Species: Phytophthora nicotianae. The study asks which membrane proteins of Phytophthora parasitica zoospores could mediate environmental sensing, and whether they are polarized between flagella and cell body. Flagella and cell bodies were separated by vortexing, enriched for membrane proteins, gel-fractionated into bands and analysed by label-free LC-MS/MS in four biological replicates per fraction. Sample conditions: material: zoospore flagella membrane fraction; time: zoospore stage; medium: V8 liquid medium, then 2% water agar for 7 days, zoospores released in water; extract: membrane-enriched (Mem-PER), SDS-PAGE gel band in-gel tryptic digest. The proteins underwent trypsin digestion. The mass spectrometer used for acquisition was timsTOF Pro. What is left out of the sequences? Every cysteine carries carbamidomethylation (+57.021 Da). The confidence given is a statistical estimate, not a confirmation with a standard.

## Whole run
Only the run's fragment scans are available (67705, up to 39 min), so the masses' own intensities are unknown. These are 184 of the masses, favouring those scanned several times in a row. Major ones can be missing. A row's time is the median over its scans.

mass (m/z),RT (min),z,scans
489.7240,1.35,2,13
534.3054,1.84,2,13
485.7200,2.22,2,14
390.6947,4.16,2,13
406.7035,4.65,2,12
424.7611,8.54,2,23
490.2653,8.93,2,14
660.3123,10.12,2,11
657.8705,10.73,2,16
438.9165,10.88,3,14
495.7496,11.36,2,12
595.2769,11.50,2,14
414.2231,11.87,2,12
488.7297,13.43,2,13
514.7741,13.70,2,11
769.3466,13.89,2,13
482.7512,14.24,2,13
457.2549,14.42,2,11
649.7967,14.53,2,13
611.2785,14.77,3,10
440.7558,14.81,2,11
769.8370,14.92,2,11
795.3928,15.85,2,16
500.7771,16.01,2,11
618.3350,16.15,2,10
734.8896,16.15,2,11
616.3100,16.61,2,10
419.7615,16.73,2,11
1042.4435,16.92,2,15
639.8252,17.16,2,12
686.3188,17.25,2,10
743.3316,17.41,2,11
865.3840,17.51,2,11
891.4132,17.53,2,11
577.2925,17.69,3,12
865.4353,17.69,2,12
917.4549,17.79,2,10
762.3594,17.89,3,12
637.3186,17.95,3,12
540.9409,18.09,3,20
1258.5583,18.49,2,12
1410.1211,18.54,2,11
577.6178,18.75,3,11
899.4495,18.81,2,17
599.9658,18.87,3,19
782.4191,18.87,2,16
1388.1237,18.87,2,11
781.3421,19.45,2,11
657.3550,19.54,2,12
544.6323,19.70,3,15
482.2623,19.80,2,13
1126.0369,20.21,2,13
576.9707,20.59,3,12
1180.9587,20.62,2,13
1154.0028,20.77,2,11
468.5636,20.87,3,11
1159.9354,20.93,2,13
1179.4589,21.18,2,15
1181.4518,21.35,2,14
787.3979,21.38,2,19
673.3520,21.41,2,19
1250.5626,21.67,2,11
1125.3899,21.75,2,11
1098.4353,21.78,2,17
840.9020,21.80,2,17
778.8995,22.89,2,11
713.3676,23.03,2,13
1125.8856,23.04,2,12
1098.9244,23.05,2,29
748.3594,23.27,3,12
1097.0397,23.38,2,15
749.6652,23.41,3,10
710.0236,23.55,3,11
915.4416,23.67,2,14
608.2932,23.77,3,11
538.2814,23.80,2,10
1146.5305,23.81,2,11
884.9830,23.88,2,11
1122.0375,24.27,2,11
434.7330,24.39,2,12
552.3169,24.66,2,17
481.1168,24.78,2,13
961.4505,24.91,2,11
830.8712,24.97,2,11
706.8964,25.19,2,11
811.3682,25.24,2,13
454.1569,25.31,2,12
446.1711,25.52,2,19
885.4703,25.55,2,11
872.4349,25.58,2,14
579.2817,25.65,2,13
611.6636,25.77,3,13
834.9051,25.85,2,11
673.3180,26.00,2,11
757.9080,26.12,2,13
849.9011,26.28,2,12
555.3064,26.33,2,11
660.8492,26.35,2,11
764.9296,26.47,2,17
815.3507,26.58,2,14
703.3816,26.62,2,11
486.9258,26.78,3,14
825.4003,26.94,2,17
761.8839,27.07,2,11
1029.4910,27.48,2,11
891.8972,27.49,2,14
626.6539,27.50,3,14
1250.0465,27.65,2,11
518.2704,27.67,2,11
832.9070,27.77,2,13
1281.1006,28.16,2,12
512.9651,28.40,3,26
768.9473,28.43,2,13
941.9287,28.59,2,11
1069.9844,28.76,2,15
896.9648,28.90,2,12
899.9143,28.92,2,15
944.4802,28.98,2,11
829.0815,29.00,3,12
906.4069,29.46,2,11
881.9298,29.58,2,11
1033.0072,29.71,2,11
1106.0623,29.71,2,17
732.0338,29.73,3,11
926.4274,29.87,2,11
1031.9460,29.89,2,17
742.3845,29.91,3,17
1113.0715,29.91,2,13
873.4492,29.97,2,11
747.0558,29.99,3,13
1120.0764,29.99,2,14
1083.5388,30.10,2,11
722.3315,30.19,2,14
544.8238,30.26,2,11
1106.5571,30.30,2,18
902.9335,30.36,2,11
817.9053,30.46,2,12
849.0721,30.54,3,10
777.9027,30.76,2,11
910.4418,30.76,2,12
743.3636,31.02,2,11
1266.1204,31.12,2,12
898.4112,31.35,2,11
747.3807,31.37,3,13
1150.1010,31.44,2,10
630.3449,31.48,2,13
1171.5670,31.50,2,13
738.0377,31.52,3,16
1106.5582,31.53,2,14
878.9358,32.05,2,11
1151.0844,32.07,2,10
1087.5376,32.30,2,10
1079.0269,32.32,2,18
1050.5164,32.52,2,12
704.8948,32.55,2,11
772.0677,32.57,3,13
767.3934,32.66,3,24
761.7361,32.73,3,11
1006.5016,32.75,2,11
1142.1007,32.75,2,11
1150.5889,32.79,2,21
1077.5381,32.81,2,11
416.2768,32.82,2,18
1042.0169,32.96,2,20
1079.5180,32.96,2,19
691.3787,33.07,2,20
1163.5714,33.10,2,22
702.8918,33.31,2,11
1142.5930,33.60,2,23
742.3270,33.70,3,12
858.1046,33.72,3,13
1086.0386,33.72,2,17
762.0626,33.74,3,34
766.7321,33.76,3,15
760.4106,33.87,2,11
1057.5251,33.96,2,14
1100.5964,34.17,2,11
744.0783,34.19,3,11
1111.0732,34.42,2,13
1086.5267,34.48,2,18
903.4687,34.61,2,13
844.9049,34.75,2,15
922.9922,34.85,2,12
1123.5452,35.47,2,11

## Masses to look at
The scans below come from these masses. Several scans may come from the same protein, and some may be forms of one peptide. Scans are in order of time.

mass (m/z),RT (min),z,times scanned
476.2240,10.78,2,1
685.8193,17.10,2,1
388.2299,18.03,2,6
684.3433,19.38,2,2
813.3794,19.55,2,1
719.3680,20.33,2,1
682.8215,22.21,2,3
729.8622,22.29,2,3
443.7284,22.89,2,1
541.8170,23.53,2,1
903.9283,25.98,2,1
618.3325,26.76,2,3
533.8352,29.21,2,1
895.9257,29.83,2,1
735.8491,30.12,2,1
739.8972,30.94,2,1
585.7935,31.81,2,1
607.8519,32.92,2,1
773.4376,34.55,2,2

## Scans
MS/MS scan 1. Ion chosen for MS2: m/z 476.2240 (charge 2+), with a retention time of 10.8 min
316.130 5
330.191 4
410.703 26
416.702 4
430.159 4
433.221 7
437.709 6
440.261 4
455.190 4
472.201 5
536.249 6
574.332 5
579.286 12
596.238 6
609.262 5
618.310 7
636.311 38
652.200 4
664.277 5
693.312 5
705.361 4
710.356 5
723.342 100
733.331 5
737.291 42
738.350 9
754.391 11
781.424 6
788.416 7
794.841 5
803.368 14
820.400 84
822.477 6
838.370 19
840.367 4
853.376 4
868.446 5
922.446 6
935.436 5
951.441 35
Marked peaks: 579.29 is y4; 636.31 is y5; 723.34 is y6; 820.40 is y7; 410.70 is y7^2; 316.13 is b3; 433.22 is y3-NH3; 618.31 is y5-H2O; 803.37 is y7-NH3; 951.44 is p
Best hit: MPSGEFQR
Confidence in the match: strong
Source protein: DNA sliding clamp PCNA (AM587_10012747, A0A0W8CK68)

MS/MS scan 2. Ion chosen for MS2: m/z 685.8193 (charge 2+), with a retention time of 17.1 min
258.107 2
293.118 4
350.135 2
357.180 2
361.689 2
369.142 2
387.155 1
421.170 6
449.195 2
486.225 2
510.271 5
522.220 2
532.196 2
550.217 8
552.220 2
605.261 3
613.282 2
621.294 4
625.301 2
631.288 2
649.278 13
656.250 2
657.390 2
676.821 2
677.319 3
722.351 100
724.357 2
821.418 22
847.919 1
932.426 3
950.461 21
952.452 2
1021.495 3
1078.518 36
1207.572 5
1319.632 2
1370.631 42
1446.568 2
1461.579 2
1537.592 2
Marked peaks: 510.27 is y4; 625.30 is y5; 722.35 is y6; 821.42 is y7; 950.46 is y8; 1021.50 is y9; 1078.52 is y10; 1207.57 is y11; 293.12 is b2; 350.14 is b3; 421.17 is b4; 550.22 is b5; 649.28 is b6; 532.20 is b5-H2O; 522.22 is a5; 621.29 is a6; 676.82 is p-H2O^2; 1370.63 is p; 258.11 is int EGA; 357.18 is int GAEV; 387.16 is int EGAE
Best hit: YEGAEVPDAYTR
Confidence in the match: very strong
Source protein: Glucose-6-phosphate 1-dehydrogenase (L914_14112, W2MTX2)

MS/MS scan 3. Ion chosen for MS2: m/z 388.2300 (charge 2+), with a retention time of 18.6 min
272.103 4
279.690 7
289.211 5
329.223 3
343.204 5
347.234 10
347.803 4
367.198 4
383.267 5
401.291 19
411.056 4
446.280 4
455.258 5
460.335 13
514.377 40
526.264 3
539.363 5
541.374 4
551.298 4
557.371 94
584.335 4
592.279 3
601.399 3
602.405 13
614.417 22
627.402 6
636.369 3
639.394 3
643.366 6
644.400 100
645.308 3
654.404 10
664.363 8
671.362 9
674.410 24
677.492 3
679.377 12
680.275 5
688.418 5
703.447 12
Marked peaks: -
Best hit: not identified

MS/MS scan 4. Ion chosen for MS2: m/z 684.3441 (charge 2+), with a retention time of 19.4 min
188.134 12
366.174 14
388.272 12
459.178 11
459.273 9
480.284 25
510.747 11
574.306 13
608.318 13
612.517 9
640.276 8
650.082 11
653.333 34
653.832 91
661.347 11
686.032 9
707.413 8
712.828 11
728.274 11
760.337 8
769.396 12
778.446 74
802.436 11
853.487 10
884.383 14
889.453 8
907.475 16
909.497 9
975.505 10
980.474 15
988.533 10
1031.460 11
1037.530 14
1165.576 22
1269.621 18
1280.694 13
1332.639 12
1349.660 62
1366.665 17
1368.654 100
Marked peaks: 480.28 is y4; 707.41 is y6; 778.45 is y7; 1165.58 is y10; 760.34 is b7
Best hit: TTEEEAVQYIGK
Confidence in the match: very strong
Source protein: Leucine-rich repeat-containing protein 34 (AM587_10016629, W2JF10)

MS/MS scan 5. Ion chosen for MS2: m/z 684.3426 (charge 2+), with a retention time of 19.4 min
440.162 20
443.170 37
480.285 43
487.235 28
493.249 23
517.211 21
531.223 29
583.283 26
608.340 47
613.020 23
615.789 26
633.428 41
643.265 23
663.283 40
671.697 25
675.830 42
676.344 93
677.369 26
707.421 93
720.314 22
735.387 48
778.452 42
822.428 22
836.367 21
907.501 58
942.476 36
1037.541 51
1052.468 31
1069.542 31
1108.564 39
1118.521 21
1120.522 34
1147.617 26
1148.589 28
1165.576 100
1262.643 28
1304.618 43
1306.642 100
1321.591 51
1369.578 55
Same precursor as scan 4 and at about the same time. Shared peaks include scan 4's y4, y6, y7 and y10.
Marked peaks: 480.29 is y4; 608.34 is y5; 707.42 is y6; 778.45 is y7; 907.50 is y8; 1165.58 is y10; 583.28 is y10^2; 443.17 is b4-H2O; 643.27 is b6-H2O; 675.83 is p-NH3^2
Best hit: TTEEEAVQYIGK
Confidence in the match: very strong
Source protein: Leucine-rich repeat-containing protein 34 (AM587_10016629, W2JF10)

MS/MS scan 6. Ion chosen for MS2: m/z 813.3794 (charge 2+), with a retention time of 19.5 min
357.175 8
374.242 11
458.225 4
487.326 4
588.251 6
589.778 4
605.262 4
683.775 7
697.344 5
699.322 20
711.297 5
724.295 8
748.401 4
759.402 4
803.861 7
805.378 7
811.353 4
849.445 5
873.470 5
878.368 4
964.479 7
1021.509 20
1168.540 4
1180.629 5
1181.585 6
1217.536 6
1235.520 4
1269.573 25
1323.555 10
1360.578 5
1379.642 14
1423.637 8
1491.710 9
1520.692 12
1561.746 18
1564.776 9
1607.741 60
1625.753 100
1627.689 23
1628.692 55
Marked peaks: 374.24 is y4; 487.33 is y5; 748.40 is y7; 849.45 is y8; 964.48 is y9; 1021.51 is y10; 1168.54 is y11; 1269.57 is y12; 699.32 is y13^2; 357.18 is b3; 458.23 is b4; 605.26 is b5; 878.37 is b8; 1323.56 is b12; 1379.64 is y13-H2O; 1625.75 is p
Best hit: DLQTM(ox)GDTCTIAVGK
Confidence in the match: very strong
Source protein: DNA sliding clamp PCNA (AM587_10012747, A0A0W8CK68)

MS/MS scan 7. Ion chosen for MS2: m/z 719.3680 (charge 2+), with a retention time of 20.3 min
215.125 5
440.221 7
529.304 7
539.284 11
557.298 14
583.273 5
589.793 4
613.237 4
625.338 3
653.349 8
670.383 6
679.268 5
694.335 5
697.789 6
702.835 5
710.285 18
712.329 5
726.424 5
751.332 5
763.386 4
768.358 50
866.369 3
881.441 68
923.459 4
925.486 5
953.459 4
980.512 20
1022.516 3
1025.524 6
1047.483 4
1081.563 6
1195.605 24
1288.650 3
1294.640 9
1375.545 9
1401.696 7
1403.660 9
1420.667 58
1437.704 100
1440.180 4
Marked peaks: 583.27 is y5; 768.36 is y7; 881.44 is y8; 980.51 is y9; 1081.56 is y10; 1195.61 is y11; 557.30 is b5; 670.38 is b6; 751.33 is y7-NH3; 589.79 is y11-NH3^2; 440.22 is b4-H2O; 539.28 is b5-H2O; 653.35 is b6-NH3; 529.30 is a5
Best hit: LENTVLGQYEGSK
Confidence in the match: very strong
Source protein: Glucose-6-phosphate 1-dehydrogenase (L914_14112, W2MTX2)

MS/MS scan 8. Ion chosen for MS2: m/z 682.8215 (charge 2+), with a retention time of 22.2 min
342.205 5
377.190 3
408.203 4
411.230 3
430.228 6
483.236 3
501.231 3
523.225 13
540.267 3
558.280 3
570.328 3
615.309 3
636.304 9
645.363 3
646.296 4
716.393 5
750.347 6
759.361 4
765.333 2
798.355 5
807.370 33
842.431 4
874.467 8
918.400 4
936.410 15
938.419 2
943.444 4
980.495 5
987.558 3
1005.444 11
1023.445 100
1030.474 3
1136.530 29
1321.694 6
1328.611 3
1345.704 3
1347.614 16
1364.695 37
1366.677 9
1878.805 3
Marked peaks: 523.23 is y4; 636.30 is y5; 750.35 is y6; 807.37 is y7; 936.41 is y8; 1023.45 is y9; 1136.53 is y10; 342.21 is b3; 558.28 is b5; 842.43 is b8; 918.40 is y8-H2O; 1005.44 is y9-H2O; 411.23 is b4-H2O; 540.27 is b5-H2O
Best hit: DLISEGNIDCTK
Confidence in the match: very strong
Source protein: DNA sliding clamp PCNA (AM587_10012747, A0A0W8CK68)

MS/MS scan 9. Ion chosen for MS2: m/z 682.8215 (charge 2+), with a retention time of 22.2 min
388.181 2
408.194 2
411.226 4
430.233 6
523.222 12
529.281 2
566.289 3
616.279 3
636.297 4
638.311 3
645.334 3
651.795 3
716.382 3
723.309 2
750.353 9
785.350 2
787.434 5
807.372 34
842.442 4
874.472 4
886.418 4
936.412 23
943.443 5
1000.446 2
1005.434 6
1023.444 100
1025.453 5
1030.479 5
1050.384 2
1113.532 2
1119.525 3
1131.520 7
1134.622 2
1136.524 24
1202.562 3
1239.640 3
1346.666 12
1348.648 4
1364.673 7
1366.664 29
Same precursor as scan 8 and at about the same time. Shared peaks include scan 8's b8, y4, y5, y6, y7, y8, y9 and y10.
Marked peaks: 408.19 is y3; 523.22 is y4; 636.30 is y5; 750.35 is y6; 807.37 is y7; 936.41 is y8; 1023.44 is y9; 1136.52 is y10; 842.44 is b8; 1005.43 is y9-H2O; 1119.53 is y10-NH3; 411.23 is b4-H2O
Best hit: DLISEGNIDCTK
Confidence in the match: very strong
Source protein: DNA sliding clamp PCNA (AM587_10012747, A0A0W8CK68)
Likely also present: YATSGTSCFLMK [z=2] - 886.42 is y7; 943.44 is y8; 1030.48 is y9; 1131.52 is y10; 1202.56 is y11

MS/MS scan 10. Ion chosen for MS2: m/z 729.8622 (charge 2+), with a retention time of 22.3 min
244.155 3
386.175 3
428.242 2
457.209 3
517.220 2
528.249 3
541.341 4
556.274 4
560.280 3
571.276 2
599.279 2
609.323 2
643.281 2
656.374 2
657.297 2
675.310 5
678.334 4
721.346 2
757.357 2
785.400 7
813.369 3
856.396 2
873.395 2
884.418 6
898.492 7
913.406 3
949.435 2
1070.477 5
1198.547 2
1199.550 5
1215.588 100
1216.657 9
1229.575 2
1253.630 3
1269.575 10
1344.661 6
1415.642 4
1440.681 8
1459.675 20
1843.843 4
Marked peaks: 541.34 is y5; 656.37 is y6; 785.40 is y7; 898.49 is y8; 1344.66 is y12; 657.30 is b6-NH3; 1198.55 is b11-NH3; 721.35 is p-NH3^2
Best hit: NEPGYLEDPTVPK
Confidence in the match: strong
Source protein: Glucose-6-phosphate 1-dehydrogenase (L914_14112, W2MTX2)

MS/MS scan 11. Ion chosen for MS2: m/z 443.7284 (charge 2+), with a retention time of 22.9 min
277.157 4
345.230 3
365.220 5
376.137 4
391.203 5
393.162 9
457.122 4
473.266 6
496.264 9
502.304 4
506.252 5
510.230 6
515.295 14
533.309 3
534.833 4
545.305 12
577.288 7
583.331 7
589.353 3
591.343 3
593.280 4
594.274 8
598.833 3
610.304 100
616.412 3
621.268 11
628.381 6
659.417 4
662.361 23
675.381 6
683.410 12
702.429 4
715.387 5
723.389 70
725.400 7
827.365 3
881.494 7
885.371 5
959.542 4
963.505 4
Marked peaks: 365.22 is y3; 496.26 is y4; 610.30 is y5; 723.39 is y6; 277.16 is b2; 391.20 is b3; 593.28 is y5-NH3; 393.16 is int NMF
Best hit: YLNMFAK
Confidence in the match: moderate
Source protein: DNA sliding clamp PCNA (AM587_10012747, A0A0W8CK68), if the peptide is right

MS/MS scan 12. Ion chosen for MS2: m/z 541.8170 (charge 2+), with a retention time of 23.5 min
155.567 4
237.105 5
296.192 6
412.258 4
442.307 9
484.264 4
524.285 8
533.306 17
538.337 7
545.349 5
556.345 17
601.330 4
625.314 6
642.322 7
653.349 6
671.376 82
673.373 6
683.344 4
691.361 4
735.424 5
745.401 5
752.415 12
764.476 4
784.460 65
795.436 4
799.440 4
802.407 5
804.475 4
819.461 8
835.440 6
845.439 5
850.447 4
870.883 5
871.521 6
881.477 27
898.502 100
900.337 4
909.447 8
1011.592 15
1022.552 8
Marked peaks: 442.31 is y4; 556.35 is y5; 671.38 is y6; 784.46 is y7; 898.50 is y8; 1011.59 is y9; 412.26 is b4; 881.48 is y8-NH3; 533.31 is p-NH3^2
Best hit: ALNLDNPVVK
Confidence in the match: very strong
Source protein: Leucine-rich repeat-containing protein 34 (AM587_10016629, W2JF10)

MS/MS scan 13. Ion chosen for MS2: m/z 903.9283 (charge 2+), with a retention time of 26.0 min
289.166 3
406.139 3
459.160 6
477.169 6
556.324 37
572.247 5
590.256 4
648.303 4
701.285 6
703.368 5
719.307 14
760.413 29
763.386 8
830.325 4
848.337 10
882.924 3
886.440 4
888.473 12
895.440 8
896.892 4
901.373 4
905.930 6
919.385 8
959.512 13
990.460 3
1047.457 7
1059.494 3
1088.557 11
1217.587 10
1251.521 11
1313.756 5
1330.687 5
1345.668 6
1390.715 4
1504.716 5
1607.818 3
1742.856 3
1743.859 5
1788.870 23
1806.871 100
Marked peaks: 289.17 is y2; 556.32 is y5; 760.41 is y7; 888.47 is y8; 959.51 is y9; 1088.56 is y10; 1217.59 is y11; 1330.69 is y12; 477.17 is b4; 590.26 is b5; 719.31 is b6; 848.34 is b7; 919.39 is b8; 1251.52 is b11; 459.16 is b4-H2O; 572.25 is b5-H2O; 701.29 is b6-H2O; 830.33 is b7-H2O; 901.37 is b8-H2O
Best hit: EM(ox)EALEEAQGFPVANR
Confidence in the match: very strong
Source protein: Glucose-6-phosphate 1-dehydrogenase (L914_14112, W2MTX2)

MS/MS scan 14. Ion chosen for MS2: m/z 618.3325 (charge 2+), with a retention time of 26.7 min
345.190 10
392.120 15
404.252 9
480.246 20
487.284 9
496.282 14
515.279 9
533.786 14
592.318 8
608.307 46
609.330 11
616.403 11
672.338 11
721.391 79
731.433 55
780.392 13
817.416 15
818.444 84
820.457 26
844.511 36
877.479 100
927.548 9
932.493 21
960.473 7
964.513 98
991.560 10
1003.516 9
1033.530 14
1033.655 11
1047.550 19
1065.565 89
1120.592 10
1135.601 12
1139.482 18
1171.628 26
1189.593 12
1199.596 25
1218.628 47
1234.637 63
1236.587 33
Marked peaks: 480.25 is y4; 608.31 is y5; 721.39 is y6; 820.46 is y7; 877.48 is y8; 964.51 is y9; 1065.57 is y10; 515.28 is b6; 1047.55 is y10-H2O; 609.33 is p-H2O^2
Best hit: GITSGVIQADFK
Confidence in the match: strong
Source protein: N-acetyl-gamma-glutamyl-phosphate reductase (L917_13802, W2KNT2)

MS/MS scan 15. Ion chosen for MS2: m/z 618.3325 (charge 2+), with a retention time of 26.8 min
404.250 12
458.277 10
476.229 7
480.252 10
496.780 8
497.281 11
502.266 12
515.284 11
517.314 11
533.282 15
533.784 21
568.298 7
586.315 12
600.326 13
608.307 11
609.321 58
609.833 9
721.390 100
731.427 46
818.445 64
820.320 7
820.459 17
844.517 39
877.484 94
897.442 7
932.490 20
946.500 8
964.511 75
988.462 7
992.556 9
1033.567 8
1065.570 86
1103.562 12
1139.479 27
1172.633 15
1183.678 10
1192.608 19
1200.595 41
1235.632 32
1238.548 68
The same precursor as scan 14 and at about the same time. Shared peaks include scan 14's b6, y4, y5, y6, y7, y8, y9 and y10.
Marked peaks: 480.25 is y4; 608.31 is y5; 721.39 is y6; 820.46 is y7; 877.48 is y8; 964.51 is y9; 1065.57 is y10; 533.28 is y10^2; 515.28 is b6; 946.50 is y9-H2O
Best hit: GITSGVIQADFK
Confidence in the match: strong
Source protein: N-acetyl-gamma-glutamyl-phosphate reductase (L917_13802, W2KNT2)

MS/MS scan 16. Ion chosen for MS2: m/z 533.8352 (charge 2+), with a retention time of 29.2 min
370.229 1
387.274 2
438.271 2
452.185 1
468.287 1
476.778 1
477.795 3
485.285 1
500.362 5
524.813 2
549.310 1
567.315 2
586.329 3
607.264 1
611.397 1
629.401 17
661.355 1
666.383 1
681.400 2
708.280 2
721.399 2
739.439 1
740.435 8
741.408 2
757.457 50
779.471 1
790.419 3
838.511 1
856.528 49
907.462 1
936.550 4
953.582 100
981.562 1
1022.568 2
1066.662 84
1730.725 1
Marked peaks: 387.27 is y3; 500.36 is y4; 629.40 is y5; 757.46 is y6; 856.53 is y7; 953.58 is y8; 438.27 is b4; 567.32 is b5; 779.47 is b7; 611.40 is y5-H2O; 739.44 is y6-H2O; 740.44 is y6-NH3; 370.23 is y6-H2O^2; 838.51 is y7-H2O; 936.55 is y8-NH3; 468.29 is y8-H2O^2; 549.31 is b5-H2O; 1066.66 is p; 666.38 is int PVQELV
Best hit: IPVQELVLR
Confidence in the match: very strong
Source protein: Glucose-6-phosphate 1-dehydrogenase (L914_14112, W2MTX2)

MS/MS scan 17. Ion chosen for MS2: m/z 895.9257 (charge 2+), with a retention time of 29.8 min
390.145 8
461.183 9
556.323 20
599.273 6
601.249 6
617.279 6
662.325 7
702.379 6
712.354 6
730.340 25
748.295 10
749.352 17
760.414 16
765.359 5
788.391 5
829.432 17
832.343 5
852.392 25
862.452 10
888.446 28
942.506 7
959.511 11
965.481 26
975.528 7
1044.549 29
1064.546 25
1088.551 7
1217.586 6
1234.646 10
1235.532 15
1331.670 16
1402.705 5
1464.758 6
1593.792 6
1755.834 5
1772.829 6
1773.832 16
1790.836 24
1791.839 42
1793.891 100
Against scan 13, this peptide measures about 16.01 Da lighter. The peaks in common include that scan's y5, y7, y9, y10 and y11. Moved by the same mass: scan 13's b7 to 832.34, b11 to 1235.53.
Marked peaks: 556.32 is y5; 760.41 is y7; 959.51 is y9; 1088.55 is y10; 1217.59 is y11; 832.34 is b7; 1235.53 is b11; 1790.84 is p; 1791.84 is p 13C
Best hit: EMEALEEAQGFPVANR
Confidence in the match: strong
Source protein: Glucose-6-phosphate 1-dehydrogenase (L914_14112, W2MTX2)

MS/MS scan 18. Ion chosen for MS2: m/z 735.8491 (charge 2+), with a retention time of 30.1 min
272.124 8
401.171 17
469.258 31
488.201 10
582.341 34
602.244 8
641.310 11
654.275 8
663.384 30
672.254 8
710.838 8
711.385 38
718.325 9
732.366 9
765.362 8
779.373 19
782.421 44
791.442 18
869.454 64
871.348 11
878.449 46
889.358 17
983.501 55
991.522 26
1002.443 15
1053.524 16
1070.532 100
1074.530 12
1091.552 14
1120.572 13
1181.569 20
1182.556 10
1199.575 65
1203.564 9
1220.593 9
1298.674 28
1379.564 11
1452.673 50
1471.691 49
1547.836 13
Marked peaks: 469.26 is y3; 582.34 is y4; 711.39 is y5; 782.42 is y6; 869.45 is y7; 983.50 is y8; 1070.53 is y9; 1199.58 is y10; 272.12 is b3; 401.17 is b4; 488.20 is b5; 602.24 is b6; 889.36 is b9; 1002.44 is b10; 1181.57 is y10-H2O; 1182.56 is y10-NH3; 641.31 is y11-NH3^2; 672.25 is b7-NH3; 871.35 is b9-H2O
Best hit: GDVESNSAEIFFR
Confidence in the match: very strong
Source protein: MHD domain-containing protein (L915_21564, W2FMG6)

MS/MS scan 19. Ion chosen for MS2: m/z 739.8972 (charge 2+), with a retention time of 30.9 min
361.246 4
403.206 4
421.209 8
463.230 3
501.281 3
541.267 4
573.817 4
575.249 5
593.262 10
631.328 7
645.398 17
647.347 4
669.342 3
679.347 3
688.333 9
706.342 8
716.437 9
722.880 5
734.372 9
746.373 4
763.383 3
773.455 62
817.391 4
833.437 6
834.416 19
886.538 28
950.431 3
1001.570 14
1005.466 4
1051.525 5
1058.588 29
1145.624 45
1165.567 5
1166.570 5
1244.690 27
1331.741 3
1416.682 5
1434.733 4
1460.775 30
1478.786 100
Marked peaks: 361.25 is y3; 645.40 is y6; 716.44 is y7; 773.46 is y8; 886.54 is y9; 1001.57 is y10; 501.28 is y10^2; 1058.59 is y11; 1145.62 is y12; 1244.69 is y13; 1331.74 is y14; 421.21 is b4; 593.26 is b6; 706.34 is b7; 1005.47 is b11; 575.25 is b6-H2O; 688.33 is b7-H2O; 1478.79 is p
Best hit: FSVSGDLGAGNITLK
Confidence in the match: very strong
Source protein: DNA sliding clamp PCNA (AM587_10012747, A0A0W8CK68)

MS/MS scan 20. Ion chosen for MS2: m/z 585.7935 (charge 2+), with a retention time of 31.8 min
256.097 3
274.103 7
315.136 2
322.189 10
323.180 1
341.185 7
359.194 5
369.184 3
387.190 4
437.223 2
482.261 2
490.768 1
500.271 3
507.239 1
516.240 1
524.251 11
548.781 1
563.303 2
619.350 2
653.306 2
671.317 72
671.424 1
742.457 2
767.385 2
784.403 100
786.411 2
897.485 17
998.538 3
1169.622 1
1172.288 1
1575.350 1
Marked peaks: 322.19 is y2; 437.22 is y3; 524.25 is y4; 671.32 is y5; 784.40 is y6; 897.49 is y7; 998.54 is y8; 274.10 is b3; 387.19 is b4; 500.27 is b5; 653.31 is y5-H2O; 767.39 is y6-NH3; 490.77 is y8-H2O^2; 548.78 is y9-NH3^2; 256.10 is b3-H2O; 369.18 is b4-H2O; 482.26 is b5-H2O; 359.19 is a4
Best hit: GDTIIFSDFR
Confidence in the match: very strong
Source protein: MHD domain-containing protein (L915_21564, W2FMG6)

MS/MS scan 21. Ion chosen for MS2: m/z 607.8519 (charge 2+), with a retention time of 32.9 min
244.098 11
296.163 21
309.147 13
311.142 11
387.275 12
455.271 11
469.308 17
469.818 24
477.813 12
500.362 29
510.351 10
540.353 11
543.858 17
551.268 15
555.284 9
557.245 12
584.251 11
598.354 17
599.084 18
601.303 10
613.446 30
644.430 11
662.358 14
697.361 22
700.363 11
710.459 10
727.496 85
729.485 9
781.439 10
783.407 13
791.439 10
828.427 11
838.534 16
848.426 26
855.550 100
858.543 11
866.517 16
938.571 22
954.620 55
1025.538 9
Marked peaks: 387.28 is y3; 500.36 is y4; 613.45 is y5; 727.50 is y6; 855.55 is y7; 954.62 is y8; 477.81 is y8^2; 710.46 is y6-NH3; 584.25 is b5-H2O
Best hit: EMVQNLLVLR
Confidence in the match: very strong
Source protein: Glucose-6-phosphate 1-dehydrogenase (L914_14112, W2MTX2)

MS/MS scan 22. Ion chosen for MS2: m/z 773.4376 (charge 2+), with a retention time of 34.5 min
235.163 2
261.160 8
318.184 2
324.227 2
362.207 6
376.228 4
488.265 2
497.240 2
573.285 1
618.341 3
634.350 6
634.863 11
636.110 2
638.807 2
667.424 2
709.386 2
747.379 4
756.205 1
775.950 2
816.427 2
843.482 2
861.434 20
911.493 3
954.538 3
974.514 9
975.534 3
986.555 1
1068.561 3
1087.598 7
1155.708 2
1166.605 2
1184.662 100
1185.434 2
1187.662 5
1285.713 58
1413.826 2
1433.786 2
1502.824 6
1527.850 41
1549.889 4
Marked peaks: 618.34 is y5; 747.38 is y6; 861.43 is y7; 974.51 is y8; 1087.60 is y9; 1184.66 is y10; 1285.71 is y11; 261.16 is b2; 362.21 is b3; 634.35 is y11-H2O^2; 667.42 is b6-H2O; 911.49 is b8-NH3; 324.23 is int PLL
Best hit: IFTPLLNEIETQK
Confidence in the match: very strong
Source protein: Glucose-6-phosphate 1-dehydrogenase (L914_14112, W2MTX2)

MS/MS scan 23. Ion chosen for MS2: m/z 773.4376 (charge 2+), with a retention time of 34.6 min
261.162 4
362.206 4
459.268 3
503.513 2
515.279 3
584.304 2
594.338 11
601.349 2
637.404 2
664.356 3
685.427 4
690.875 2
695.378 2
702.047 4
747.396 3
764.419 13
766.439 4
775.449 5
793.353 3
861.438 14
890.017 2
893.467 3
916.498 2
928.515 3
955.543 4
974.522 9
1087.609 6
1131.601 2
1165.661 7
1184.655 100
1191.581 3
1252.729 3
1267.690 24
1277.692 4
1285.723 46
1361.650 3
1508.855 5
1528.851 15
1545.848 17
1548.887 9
Same precursor as scan 22 and at about the same time. Recurring here: scan 22's b2, b3, y6, y7, y8, y9, y10 and y11.
Marked peaks: 747.40 is y6; 861.44 is y7; 974.52 is y8; 1087.61 is y9; 1184.66 is y10; 1285.72 is y11; 261.16 is b2; 362.21 is b3; 459.27 is b4; 685.43 is b6; 928.52 is b8; 1267.69 is y11-H2O; 764.42 is p-H2O^2
Best hit: IFTPLLNEIETQK
Confidence in the match: very strong
Source protein: Glucose-6-phosphate 1-dehydrogenase (L914_14112, W2MTX2)

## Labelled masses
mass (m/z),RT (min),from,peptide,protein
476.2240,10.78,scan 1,MPSGEFQR,DNA sliding clamp PCNA (A0A0W8CK68)
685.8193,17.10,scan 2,YEGAEVPDAYTR,Glucose-6-phosphate 1-dehydrogenase (W2MTX2)
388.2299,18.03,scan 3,not assigned,-
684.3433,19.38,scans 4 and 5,TTEEEAVQYIGK,Leucine-rich repeat-containing protein 34 (W2JF10)
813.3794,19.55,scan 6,DLQTM(ox)GDTCTIAVGK,DNA sliding clamp PCNA (A0A0W8CK68)
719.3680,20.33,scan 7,LENTVLGQYEGSK,Glucose-6-phosphate 1-dehydrogenase (W2MTX2)
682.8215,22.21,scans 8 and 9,DLISEGNIDCTK,DNA sliding clamp PCNA (A0A0W8CK68)
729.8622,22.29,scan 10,NEPGYLEDPTVPK,Glucose-6-phosphate 1-dehydrogenase (W2MTX2)
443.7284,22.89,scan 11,YLNMFAK (uncertain),"DNA sliding clamp PCNA (A0A0W8CK68), if the peptide is right"
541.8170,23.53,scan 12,ALNLDNPVVK,Leucine-rich repeat-containing protein 34 (W2JF10)
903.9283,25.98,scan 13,EM(ox)EALEEAQGFPVANR,Glucose-6-phosphate 1-dehydrogenase (W2MTX2)
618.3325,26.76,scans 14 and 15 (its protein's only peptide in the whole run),GITSGVIQADFK,N-acetyl-gamma-glutamyl-phosphate reductase (W2KNT2) (rests on one peptide)
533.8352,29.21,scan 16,IPVQELVLR,Glucose-6-phosphate 1-dehydrogenase (W2MTX2)
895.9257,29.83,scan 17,EMEALEEAQGFPVANR,Glucose-6-phosphate 1-dehydrogenase (W2MTX2)
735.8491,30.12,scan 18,GDVESNSAEIFFR,MHD domain-containing protein (W2FMG6)
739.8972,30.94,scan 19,FSVSGDLGAGNITLK,DNA sliding clamp PCNA (A0A0W8CK68)
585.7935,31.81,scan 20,GDTIIFSDFR,MHD domain-containing protein (W2FMG6)
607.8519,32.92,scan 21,EMVQNLLVLR,Glucose-6-phosphate 1-dehydrogenase (W2MTX2)
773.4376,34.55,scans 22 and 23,IFTPLLNEIETQK,Glucose-6-phosphate 1-dehydrogenase (W2MTX2)

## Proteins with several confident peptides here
- Scans 1, 6, 8, 9 and 19: 4 peptides of DNA sliding clamp PCNA (AM587_10012747, A0A0W8CK68). These scans cover residues 21-32, 139-146, 150-164 and 169-183 of its 259 residues. Scan 11 may belong here too.
- Scans 2, 7, 10, 13, 16, 17, 21, 22 and 23: 7 peptides of Glucose-6-phosphate 1-dehydrogenase (L914_14112, W2MTX2). These scans cover residues 149-164, 234-243, 332-344, 347-359, 417-425, 460-471 and 496-508 of its 552 residues.
- Scans 4, 5 and 12: 2 peptides of Leucine-rich repeat-containing protein 34 (AM587_10016629, W2JF10). These scans cover residues 252-273 of its 465 residues.
- Scans 18 and 20: 2 peptides of MHD domain-containing protein (L915_21564, W2FMG6). These scans cover residues 59-81 of its 491 residues.